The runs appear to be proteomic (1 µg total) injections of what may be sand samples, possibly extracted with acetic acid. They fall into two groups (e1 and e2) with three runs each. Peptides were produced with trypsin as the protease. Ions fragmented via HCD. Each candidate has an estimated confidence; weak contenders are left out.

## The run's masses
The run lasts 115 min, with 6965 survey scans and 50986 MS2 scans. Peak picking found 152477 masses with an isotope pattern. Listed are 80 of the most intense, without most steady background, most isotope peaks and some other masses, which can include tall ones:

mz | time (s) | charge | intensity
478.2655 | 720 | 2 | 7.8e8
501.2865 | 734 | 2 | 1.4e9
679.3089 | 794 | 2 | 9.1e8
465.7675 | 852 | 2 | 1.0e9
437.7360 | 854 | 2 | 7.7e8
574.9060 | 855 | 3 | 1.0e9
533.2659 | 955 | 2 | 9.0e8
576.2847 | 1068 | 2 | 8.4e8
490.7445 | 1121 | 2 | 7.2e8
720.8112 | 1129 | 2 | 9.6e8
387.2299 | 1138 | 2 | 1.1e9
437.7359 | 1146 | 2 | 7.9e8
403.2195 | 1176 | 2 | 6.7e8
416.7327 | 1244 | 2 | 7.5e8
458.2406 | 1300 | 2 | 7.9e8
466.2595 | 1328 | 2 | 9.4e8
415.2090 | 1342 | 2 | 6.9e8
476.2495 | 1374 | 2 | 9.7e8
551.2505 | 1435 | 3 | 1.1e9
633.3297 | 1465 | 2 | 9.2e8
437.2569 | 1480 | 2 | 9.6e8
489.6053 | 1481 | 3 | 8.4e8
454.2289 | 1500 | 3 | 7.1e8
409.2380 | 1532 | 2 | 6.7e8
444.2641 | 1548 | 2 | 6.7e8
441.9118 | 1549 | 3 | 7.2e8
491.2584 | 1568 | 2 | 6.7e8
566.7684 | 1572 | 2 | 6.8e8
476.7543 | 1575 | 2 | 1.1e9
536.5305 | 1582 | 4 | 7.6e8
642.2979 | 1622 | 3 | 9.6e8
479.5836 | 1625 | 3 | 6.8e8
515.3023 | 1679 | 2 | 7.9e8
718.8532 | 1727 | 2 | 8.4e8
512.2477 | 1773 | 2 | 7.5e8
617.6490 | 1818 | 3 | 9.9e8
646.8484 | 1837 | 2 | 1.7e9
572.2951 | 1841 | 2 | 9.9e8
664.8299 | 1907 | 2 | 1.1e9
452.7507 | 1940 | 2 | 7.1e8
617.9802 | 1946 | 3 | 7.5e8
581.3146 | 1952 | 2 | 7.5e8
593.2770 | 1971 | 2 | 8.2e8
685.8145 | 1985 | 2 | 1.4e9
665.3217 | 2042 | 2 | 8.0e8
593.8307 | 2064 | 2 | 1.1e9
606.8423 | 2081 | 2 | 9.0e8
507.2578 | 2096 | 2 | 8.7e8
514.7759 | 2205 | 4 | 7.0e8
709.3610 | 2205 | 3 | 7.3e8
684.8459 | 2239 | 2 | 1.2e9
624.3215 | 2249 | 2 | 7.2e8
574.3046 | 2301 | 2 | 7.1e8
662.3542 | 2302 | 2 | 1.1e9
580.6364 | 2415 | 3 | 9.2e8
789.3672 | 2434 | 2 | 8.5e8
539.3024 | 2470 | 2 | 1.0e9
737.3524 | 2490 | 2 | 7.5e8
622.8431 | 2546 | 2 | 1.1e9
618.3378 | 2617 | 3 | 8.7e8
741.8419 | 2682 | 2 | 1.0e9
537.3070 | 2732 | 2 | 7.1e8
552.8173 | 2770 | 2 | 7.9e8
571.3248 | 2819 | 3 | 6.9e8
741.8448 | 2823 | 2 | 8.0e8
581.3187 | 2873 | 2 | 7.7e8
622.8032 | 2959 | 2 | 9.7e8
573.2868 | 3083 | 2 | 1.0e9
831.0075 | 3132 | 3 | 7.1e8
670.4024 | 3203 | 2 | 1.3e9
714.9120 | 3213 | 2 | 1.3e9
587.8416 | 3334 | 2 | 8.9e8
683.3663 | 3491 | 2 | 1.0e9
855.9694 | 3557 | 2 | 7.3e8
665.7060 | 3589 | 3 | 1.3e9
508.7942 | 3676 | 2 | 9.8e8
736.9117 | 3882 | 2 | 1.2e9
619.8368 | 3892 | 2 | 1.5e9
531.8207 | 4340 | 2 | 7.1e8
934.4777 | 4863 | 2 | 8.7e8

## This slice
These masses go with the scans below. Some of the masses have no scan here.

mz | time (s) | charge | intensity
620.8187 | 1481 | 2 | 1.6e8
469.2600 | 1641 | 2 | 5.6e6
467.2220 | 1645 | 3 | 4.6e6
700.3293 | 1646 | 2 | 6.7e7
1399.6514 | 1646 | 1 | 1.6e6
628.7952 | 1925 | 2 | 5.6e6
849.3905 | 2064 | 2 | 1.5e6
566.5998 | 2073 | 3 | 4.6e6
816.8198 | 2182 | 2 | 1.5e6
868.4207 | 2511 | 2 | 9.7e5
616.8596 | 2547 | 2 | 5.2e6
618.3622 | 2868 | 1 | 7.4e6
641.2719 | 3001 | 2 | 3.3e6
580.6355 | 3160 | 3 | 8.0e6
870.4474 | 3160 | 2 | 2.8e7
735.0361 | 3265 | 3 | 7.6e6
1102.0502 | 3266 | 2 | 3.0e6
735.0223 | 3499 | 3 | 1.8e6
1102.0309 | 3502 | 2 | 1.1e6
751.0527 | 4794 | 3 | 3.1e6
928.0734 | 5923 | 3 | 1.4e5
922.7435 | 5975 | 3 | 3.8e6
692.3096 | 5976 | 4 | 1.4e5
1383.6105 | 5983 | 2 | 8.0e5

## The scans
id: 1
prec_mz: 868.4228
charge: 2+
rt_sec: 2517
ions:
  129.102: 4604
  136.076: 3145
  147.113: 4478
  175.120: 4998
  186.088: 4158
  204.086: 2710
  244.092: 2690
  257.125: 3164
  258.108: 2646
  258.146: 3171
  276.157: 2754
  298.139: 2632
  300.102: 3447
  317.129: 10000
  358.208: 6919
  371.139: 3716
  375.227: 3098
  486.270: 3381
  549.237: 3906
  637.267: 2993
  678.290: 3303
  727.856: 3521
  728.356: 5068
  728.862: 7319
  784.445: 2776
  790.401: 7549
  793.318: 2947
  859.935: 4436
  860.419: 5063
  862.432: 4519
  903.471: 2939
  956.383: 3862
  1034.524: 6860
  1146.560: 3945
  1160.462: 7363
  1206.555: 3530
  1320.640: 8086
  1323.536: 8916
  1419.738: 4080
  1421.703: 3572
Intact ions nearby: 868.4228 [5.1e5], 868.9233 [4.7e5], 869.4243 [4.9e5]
Likeliest peptide: QGMVGTQMLSAEQVEK
Confidence: 0.99
Peaks accounted for:
129.10	y1-H2O
147.11	y1
186.09	b2
258.15	y2-H2O
276.16	y2
300.10	b3-NH3
317.13	b3
375.23	y3
790.40	y7
903.47	y8
1034.52	y9
1320.64	y12
1419.74	y13

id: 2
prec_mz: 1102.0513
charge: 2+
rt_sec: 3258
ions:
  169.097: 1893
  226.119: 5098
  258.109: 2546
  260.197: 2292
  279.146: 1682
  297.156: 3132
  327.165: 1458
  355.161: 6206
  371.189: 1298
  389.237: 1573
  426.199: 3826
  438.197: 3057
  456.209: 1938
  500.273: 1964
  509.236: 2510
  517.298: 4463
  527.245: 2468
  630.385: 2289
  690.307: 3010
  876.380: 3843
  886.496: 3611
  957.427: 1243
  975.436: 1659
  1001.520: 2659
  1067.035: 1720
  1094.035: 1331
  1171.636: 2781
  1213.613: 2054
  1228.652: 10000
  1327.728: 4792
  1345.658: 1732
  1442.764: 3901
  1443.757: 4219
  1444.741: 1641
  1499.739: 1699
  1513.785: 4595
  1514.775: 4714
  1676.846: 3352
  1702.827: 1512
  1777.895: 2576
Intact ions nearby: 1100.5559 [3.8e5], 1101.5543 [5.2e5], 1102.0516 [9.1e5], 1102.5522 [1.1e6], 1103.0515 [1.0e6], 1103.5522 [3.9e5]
Likeliest peptide: APQETYADVGGLDQQIQEIK
Confidence: 0.99
Peaks accounted for:
169.10	b2
226.12	PQ internal
258.11	QE internal
260.20	y2
279.15	b3-H2O
297.16	b3
355.16	PQE internal
371.19	IQE internal
389.24	y3
426.20	b4
456.21	PQET internal
500.27	y4-NH3
509.24	b5-H2O
517.30	y4
527.25	b5
630.39	y5
690.31	b6
876.38	b8
886.50	y7
957.43	b9-H2O
975.44	b9
1001.52	y8
1171.64	y10
1228.65	y11
1327.73	y12
1442.76	y13
1443.76	y13 13C
1513.79	y14
1676.85	y15
1777.90	y16

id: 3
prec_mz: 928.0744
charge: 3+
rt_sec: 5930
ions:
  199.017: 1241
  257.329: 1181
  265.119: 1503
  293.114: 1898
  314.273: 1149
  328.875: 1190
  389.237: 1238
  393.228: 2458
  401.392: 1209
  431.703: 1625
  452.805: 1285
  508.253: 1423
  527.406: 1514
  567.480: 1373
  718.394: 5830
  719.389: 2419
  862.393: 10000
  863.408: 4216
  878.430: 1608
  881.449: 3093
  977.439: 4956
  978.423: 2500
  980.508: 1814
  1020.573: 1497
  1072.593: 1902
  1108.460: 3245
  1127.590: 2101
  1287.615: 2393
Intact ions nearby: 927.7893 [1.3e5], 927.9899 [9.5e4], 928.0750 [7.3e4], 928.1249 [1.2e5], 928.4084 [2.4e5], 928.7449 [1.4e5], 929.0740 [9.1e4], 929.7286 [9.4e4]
Likeliest peptide: EYILM[+15.9949]SIEDGFC[+57.0215]SLMDPESC[+57.0215]ELK
Confidence: 0.60
Peaks accounted for:
265.12	a2
293.11	b2
389.24	y3
431.70	y7(2+)
862.39	y7
977.44	y8
1108.46	y9

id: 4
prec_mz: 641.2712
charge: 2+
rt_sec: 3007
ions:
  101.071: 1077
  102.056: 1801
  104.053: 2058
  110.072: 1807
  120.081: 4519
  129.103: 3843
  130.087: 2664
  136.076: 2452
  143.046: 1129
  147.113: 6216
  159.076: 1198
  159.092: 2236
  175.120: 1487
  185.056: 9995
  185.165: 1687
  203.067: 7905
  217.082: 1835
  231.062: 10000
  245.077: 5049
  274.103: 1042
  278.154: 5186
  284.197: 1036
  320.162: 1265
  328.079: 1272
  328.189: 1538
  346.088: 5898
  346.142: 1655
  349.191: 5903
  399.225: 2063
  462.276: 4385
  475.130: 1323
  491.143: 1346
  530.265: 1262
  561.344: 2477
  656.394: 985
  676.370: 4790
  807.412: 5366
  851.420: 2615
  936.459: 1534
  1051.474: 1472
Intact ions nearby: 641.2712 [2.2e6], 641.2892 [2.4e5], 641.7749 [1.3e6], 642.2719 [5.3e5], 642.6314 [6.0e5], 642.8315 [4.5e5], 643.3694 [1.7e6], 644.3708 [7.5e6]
Likeliest peptide: DDDEMDVLAMK
Confidence: 0.99
Peaks accounted for:
102.06	Imm-E
104.05	Imm-M
129.10	y1-H2O
130.09	y1-NH3
147.11	y1
203.07	a2
217.08	DE-CO internal
231.06	b2
245.08	DE internal
278.15	y2
284.20	VLA internal
328.08	b3-H2O
328.19	DVL internal
346.09	b3
346.14	MDV internal
349.19	y3
399.23	DVLA internal
462.28	y4
475.13	b4
491.14	DDEM internal
561.34	y5
676.37	y6
807.41	y7
936.46	y8
1051.47	y9

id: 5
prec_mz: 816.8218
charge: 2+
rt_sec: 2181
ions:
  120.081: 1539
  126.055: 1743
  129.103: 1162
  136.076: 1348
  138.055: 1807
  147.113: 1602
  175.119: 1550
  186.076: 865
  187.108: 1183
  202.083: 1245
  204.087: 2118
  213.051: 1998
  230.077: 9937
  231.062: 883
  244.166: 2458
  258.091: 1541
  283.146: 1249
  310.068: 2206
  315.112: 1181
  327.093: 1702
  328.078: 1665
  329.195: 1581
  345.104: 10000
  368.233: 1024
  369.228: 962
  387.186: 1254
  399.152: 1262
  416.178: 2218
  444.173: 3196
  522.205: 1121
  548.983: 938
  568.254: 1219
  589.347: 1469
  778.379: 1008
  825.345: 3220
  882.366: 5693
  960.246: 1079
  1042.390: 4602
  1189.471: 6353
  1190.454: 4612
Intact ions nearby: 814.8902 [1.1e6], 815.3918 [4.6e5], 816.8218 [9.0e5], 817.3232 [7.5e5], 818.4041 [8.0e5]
Likeliest peptide: NDDVFC[+57.0215]GPC[+57.0215]YEEK
Confidence: 0.99
Peaks accounted for:
120.08	Imm-F
129.10	y1-H2O
136.08	Imm-Y
147.11	y1
202.08	a2
213.05	b2-NH3
230.08	b2
231.06	DD internal
258.09	PC[+57.0215] internal
315.11	C[+57.0215]GP internal
327.09	b3-H2O
328.08	b3-NH3
345.10	b3
387.19	y3-H2O
416.18	a4
444.17	b4
522.21	DVFC[+57.0215] internal
825.35	y6
882.37	y7
1042.39	y8
1189.47	y9

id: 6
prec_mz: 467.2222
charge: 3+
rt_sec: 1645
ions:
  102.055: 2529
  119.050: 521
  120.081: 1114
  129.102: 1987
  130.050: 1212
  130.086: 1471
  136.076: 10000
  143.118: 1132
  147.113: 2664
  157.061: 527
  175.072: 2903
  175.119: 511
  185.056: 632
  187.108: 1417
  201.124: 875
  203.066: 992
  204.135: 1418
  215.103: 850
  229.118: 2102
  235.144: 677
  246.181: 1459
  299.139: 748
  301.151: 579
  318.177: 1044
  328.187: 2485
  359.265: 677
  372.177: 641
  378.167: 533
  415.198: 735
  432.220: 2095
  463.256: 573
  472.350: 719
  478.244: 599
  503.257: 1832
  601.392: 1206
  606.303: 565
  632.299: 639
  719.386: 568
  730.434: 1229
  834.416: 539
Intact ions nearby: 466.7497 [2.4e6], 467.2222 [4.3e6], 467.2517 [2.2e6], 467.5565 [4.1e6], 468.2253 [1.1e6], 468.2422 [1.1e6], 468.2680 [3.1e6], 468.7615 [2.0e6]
Likeliest peptide: IDVYYNEANNGK
Confidence: 0.99
Peaks accounted for:
102.06	Imm-E
129.10	y1-H2O
130.09	y1-NH3
136.08	Imm-Y
147.11	y1
187.11	y2-NH3
201.12	a2
204.14	y2
215.10	DV internal
229.12	b2
301.15	y3-NH3
318.18	y3
328.19	b3
378.17	DVY internal
415.20	y4-NH3
432.22	y4
503.26	y5
632.30	y6

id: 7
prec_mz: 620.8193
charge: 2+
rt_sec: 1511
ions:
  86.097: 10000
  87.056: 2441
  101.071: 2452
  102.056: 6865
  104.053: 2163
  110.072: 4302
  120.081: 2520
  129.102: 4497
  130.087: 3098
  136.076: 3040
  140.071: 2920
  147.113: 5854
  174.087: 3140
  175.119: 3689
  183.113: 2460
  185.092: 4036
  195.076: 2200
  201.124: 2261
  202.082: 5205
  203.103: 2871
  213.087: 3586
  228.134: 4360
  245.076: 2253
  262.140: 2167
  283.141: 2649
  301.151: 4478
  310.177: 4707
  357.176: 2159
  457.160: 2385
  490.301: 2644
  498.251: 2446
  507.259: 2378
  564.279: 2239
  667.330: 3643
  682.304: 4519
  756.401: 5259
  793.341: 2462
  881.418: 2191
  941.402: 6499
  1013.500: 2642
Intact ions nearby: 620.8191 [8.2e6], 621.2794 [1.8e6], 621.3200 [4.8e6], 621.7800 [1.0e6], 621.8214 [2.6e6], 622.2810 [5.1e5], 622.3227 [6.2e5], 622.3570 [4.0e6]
Likeliest peptide: unidentified

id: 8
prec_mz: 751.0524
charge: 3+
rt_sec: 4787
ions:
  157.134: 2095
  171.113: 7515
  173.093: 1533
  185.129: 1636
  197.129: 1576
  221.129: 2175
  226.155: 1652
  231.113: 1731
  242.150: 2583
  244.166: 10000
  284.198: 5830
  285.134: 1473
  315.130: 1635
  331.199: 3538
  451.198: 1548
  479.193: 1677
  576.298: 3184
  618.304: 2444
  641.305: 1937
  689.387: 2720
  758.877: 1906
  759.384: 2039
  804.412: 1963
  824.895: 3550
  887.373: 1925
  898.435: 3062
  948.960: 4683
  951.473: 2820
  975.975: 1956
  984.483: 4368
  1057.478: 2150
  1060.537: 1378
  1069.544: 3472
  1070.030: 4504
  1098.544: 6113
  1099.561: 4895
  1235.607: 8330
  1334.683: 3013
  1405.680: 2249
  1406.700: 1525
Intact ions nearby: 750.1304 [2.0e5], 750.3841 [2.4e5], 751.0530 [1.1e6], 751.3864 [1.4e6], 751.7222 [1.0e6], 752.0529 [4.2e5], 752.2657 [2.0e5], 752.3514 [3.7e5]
Likeliest peptide: IGLATFDQAVHFFDISSASPK
Confidence: 0.99
Peaks accounted for:
157.13	LA-CO internal
171.11	b2
173.09	AT internal
185.13	LA internal
226.16	y2-H2O
242.15	GLA internal
244.17	y2
284.20	b3
285.13	HF internal
315.13	DQA internal
331.20	y3
576.30	y6
618.30	y11(2+)
689.39	y7
758.88	y14-NH3(2+)
759.38	y14-NH3(2+) 13C
804.41	y8
824.90	y15(2+)
898.44	y16(2+)
948.96	y17(2+)
951.47	y9
975.98	y18-NH3(2+)
984.48	y18(2+)
1060.54	y20-H2O(2+)
1069.54	y20(2+)
1098.54	y10
1235.61	y11
1334.68	y12

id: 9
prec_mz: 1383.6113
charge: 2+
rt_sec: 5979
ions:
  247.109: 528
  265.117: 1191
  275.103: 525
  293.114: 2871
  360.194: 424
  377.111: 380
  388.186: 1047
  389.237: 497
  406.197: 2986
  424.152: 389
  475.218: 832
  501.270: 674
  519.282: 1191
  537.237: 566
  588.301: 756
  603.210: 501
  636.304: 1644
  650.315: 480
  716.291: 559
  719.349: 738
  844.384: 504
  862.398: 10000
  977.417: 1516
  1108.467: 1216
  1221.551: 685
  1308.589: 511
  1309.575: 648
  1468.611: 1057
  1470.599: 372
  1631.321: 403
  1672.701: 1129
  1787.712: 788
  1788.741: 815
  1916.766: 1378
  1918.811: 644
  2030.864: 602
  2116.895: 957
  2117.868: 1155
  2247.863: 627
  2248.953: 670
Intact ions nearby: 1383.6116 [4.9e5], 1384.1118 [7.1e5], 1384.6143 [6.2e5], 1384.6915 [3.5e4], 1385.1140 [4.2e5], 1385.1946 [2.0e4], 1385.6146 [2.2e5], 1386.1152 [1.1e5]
Likeliest peptide: EYILMSIEDGFC[+57.0215]SLMDPESC[+57.0215]ELK
Confidence: 0.99
Peaks accounted for:
265.12	a2
275.10	b2-H2O
293.11	b2
377.11	ESC[+57.0215] internal
388.19	b3-H2O
389.24	y3
406.20	b3
501.27	b4-H2O
519.28	b4
603.21	PESC[+57.0215]E internal
636.30	y5
650.32	b5
716.29	PESC[+57.0215]EL internal
719.35	b6-H2O
844.38	y7-H2O
862.40	y7
977.42	y8
1108.47	y9
1221.55	y10
1308.59	y11
1468.61	y12
1672.70	y14
1787.71	y15
1916.77	y16
2116.90	y18

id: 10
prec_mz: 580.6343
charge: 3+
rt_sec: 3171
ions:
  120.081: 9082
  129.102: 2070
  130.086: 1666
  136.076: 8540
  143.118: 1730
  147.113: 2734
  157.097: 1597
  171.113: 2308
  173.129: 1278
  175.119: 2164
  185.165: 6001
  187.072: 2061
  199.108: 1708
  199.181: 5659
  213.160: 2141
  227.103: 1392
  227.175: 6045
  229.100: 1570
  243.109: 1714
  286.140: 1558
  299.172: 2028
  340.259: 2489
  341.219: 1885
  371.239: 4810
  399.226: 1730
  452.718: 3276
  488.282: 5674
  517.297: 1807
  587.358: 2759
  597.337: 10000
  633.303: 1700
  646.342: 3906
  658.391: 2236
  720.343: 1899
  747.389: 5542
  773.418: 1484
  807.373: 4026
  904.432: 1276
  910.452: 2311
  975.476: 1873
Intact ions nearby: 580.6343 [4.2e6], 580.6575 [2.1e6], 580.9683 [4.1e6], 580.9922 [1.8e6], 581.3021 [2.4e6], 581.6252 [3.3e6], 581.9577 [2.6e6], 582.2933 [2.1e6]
Likeliest peptide: IVGEIGFNYTEEQLK
Confidence: 0.99
Peaks accounted for:
120.08	Imm-F
129.10	y1-H2O
130.09	y1-NH3
136.08	Imm-Y
147.11	y1
185.17	a2
213.16	b2
286.14	VGE internal
399.23	b4
517.30	y4
646.34	y5
747.39	y6
910.45	y7

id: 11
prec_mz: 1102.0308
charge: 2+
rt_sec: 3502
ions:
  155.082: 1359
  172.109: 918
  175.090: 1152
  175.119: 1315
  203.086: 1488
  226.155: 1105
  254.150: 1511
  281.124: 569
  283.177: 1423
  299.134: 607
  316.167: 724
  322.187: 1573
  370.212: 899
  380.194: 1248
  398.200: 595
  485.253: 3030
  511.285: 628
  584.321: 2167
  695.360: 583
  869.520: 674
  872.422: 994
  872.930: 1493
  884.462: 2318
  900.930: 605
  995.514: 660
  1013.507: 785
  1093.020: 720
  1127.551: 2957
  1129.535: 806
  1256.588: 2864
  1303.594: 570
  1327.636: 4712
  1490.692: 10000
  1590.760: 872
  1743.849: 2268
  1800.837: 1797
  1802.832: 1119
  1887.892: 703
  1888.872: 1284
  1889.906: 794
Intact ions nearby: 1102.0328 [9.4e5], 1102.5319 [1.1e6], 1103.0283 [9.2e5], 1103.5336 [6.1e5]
Likeliest peptide: AMLSGPGVYAENESNVVYFR
Confidence: 0.99
Peaks accounted for:
155.08	GP internal
175.09	a2
175.12	y1
203.09	b2
254.15	PGV internal
299.13	SGPG internal
316.17	b3
322.19	y2
485.25	y3
584.32	y4
695.36	b8-H2O
872.42	y15(2+)
872.93	y15(2+) 13C
884.46	y7
900.93	y16(2+)
1013.51	y8
1093.02	precursor-H2O(2+)
1127.55	y9
1256.59	y10
1327.64	y11
1490.69	y12
1743.85	y15
1800.84	y16
1887.89	y17

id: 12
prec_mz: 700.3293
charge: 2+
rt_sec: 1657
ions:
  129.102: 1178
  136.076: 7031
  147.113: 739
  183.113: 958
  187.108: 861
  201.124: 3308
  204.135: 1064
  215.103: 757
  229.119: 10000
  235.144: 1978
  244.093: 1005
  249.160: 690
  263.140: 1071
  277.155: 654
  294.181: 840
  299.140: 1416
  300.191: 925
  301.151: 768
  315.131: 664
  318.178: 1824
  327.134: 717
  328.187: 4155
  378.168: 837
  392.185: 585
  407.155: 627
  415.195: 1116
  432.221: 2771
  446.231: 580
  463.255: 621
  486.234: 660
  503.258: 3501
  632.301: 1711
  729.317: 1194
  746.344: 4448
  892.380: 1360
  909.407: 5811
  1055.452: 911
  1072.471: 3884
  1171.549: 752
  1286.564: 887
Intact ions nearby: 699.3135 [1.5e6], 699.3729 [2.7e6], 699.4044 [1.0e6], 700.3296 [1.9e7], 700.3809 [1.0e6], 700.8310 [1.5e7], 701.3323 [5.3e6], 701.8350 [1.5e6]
Same neutral mass as scan 6, in a different charge state and at about the same time. Recurring here: scan 6's b2, b3, y1, y2, y3, y4, y5 and y6.
Likeliest peptide: IDVYYNEANNGK
Confidence: 0.99
Peaks accounted for:
129.10	y1-H2O
136.08	Imm-Y
147.11	y1
187.11	y2-NH3
201.12	a2
204.14	y2
215.10	DV internal
229.12	b2
235.14	VY-CO internal
244.09	NE internal
263.14	VY internal
299.14	YY-CO internal
300.19	a3
301.15	y3-NH3
315.13	NEA internal
318.18	y3
327.13	YY internal
328.19	b3
378.17	DVY internal
407.16	YNE internal
415.20	y4-NH3
432.22	y4
486.23	y5-NH3
503.26	y5
632.30	y6
729.32	y7-NH3
746.34	y7
892.38	y8-NH3
909.41	y8
1055.45	y9-NH3
1072.47	y9
1171.55	y10
1286.56	y11

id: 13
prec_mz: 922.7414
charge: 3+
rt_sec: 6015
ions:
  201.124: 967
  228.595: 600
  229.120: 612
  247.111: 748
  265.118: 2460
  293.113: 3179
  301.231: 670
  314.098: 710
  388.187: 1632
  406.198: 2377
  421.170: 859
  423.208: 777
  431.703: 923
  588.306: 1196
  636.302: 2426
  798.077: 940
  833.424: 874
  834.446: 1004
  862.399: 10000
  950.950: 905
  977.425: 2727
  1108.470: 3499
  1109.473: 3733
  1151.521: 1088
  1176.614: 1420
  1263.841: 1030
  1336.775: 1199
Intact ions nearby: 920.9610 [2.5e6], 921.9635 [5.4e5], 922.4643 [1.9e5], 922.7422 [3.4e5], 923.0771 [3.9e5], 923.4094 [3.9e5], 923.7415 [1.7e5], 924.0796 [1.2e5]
The same neutral mass as scan 9, at another charge. Recurring here: scan 9's b2, b3, y5, y7, y8 and y9.
Likeliest peptide: EYILMSIEDGFC[+57.0215]SLMDPESC[+57.0215]ELK
Confidence: 0.90
Peaks accounted for:
201.12	SI internal
265.12	a2
293.11	b2
388.19	b3-H2O
406.20	b3
431.70	y7(2+)
636.30	y5
862.40	y7
977.43	y8
1108.47	y9
1109.47	y9 13C
1151.52	b10

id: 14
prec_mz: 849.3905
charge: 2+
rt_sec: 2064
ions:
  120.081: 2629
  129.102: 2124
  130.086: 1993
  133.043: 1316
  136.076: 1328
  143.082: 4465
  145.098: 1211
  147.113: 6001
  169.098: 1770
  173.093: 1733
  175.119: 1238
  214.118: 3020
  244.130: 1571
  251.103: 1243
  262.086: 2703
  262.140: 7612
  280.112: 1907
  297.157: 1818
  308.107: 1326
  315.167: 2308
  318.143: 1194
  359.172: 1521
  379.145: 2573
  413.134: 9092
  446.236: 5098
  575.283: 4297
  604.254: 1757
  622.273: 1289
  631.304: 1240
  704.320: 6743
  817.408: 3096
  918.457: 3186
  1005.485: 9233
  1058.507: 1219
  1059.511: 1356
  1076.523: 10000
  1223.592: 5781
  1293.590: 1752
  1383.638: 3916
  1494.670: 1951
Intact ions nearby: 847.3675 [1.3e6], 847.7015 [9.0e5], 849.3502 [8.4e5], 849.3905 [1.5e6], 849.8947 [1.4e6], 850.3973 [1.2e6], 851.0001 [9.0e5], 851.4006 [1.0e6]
Likeliest peptide: AAATC[+57.0215]FASTIEEGNQK
Confidence: 0.90
Peaks accounted for:
120.08	Imm-F
129.10	y1-H2O
130.09	y1-NH3
133.04	Imm-C(cam)
143.08	b2
145.10	AT-CO internal
147.11	y1
173.09	AT internal
214.12	b3
244.13	AAT internal
262.09	TC[+57.0215] internal
280.11	C[+57.0215]F-CO internal
297.16	b4-H2O
308.11	C[+57.0215]F internal
315.17	b4
379.15	C[+57.0215]FA internal
446.24	y4
575.28	y5
604.25	b6-H2O
622.27	b6
704.32	y6
817.41	y7
918.46	y8
1005.49	y9
1058.51	y10-H2O
1059.51	y10-H2O 13C
1076.52	y10
1223.59	y11
1383.64	y12

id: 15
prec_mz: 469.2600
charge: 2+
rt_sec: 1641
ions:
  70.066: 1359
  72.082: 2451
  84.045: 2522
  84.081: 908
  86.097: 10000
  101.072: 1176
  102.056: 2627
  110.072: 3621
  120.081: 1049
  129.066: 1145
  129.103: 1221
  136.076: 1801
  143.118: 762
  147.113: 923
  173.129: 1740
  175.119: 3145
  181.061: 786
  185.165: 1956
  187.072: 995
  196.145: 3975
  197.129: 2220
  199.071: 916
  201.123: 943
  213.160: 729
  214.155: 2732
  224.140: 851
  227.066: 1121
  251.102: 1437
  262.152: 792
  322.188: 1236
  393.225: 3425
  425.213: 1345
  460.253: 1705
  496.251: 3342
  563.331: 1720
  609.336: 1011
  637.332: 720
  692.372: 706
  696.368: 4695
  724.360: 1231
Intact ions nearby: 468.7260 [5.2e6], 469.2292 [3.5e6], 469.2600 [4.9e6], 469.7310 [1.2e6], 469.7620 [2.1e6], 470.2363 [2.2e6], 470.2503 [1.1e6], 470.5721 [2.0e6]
Likeliest peptide: QISLAYSR
Confidence: 0.99
Peaks accounted for:
84.05	Imm-Q-NH3
86.10	Imm-L/I
101.07	a1
136.08	Imm-Y
173.13	IS-CO internal
175.12	y1
201.12	IS internal
214.16	a2
224.14	b2-H2O
251.10	YS internal
262.15	y2
425.21	y3
460.25	precursor-H2O(2+)
496.25	y4
609.34	y5
696.37	y6

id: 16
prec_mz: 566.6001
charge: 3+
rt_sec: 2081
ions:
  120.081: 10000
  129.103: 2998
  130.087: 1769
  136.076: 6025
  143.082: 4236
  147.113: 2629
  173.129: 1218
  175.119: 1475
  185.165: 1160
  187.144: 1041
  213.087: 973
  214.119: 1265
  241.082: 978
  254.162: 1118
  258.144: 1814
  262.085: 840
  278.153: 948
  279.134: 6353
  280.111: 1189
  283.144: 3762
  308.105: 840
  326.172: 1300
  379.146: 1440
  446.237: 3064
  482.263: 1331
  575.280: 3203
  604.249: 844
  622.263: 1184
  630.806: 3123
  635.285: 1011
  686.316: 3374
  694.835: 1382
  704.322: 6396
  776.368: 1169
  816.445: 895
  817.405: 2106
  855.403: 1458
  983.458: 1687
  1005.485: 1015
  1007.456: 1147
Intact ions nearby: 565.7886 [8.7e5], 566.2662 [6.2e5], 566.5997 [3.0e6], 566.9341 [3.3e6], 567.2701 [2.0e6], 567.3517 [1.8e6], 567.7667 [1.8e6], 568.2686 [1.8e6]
Same neutral mass as scan 14, in a different charge state and at about the same time. Recurring here: scan 14's b3, b6, y1, y4, y5, y6, y7 and y9.
Likeliest peptide: AAATC[+57.0215]FASTIEEGNQK
Confidence: 0.99
Peaks accounted for:
120.08	Imm-F
129.10	y1-H2O
130.09	y1-NH3
143.08	b2
147.11	y1
214.12	b3
258.14	y2-NH3
262.09	TC[+57.0215] internal
279.13	y5-H2O(2+)
280.11	C[+57.0215]F-CO internal
308.11	C[+57.0215]F internal
379.15	C[+57.0215]FA internal
446.24	y4
575.28	y5
622.26	b6
686.32	y6-H2O
704.32	y6
817.41	y7
1005.49	y9

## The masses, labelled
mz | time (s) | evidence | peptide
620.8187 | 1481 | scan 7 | unknown
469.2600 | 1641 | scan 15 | QISLAYSR
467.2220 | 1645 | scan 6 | IDVYYNEANNGK
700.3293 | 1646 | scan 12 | IDVYYNEANNGK
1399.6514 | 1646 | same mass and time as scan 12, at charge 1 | IDVYYNEANNGK
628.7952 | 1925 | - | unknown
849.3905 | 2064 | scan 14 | AAATC[+57.0215]FASTIEEGNQK
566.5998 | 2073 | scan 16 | AAATC[+57.0215]FASTIEEGNQK
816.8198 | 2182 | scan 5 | NDDVFC[+57.0215]GPC[+57.0215]YEEK
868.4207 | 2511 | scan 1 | QGMVGTQMLSAEQVEK
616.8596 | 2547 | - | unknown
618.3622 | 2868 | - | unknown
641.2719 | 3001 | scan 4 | DDDEMDVLAMK
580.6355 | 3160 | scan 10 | IVGEIGFNYTEEQLK
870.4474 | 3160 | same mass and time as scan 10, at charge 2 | IVGEIGFNYTEEQLK
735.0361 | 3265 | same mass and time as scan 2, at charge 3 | APQETYADVGGLDQQIQEIK
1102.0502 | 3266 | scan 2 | APQETYADVGGLDQQIQEIK
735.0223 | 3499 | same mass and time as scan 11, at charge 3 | AMLSGPGVYAENESNVVYFR
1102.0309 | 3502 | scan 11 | AMLSGPGVYAENESNVVYFR
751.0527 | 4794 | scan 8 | IGLATFDQAVHFFDISSASPK
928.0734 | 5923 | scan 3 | EYILM[+15.9949]SIEDGFC[+57.0215]SLMDPESC[+57.0215]ELK (uncertain)
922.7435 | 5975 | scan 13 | EYILMSIEDGFC[+57.0215]SLMDPESC[+57.0215]ELK
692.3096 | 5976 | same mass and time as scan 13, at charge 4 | EYILMSIEDGFC[+57.0215]SLMDPESC[+57.0215]ELK
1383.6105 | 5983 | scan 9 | EYILMSIEDGFC[+57.0215]SLMDPESC[+57.0215]ELK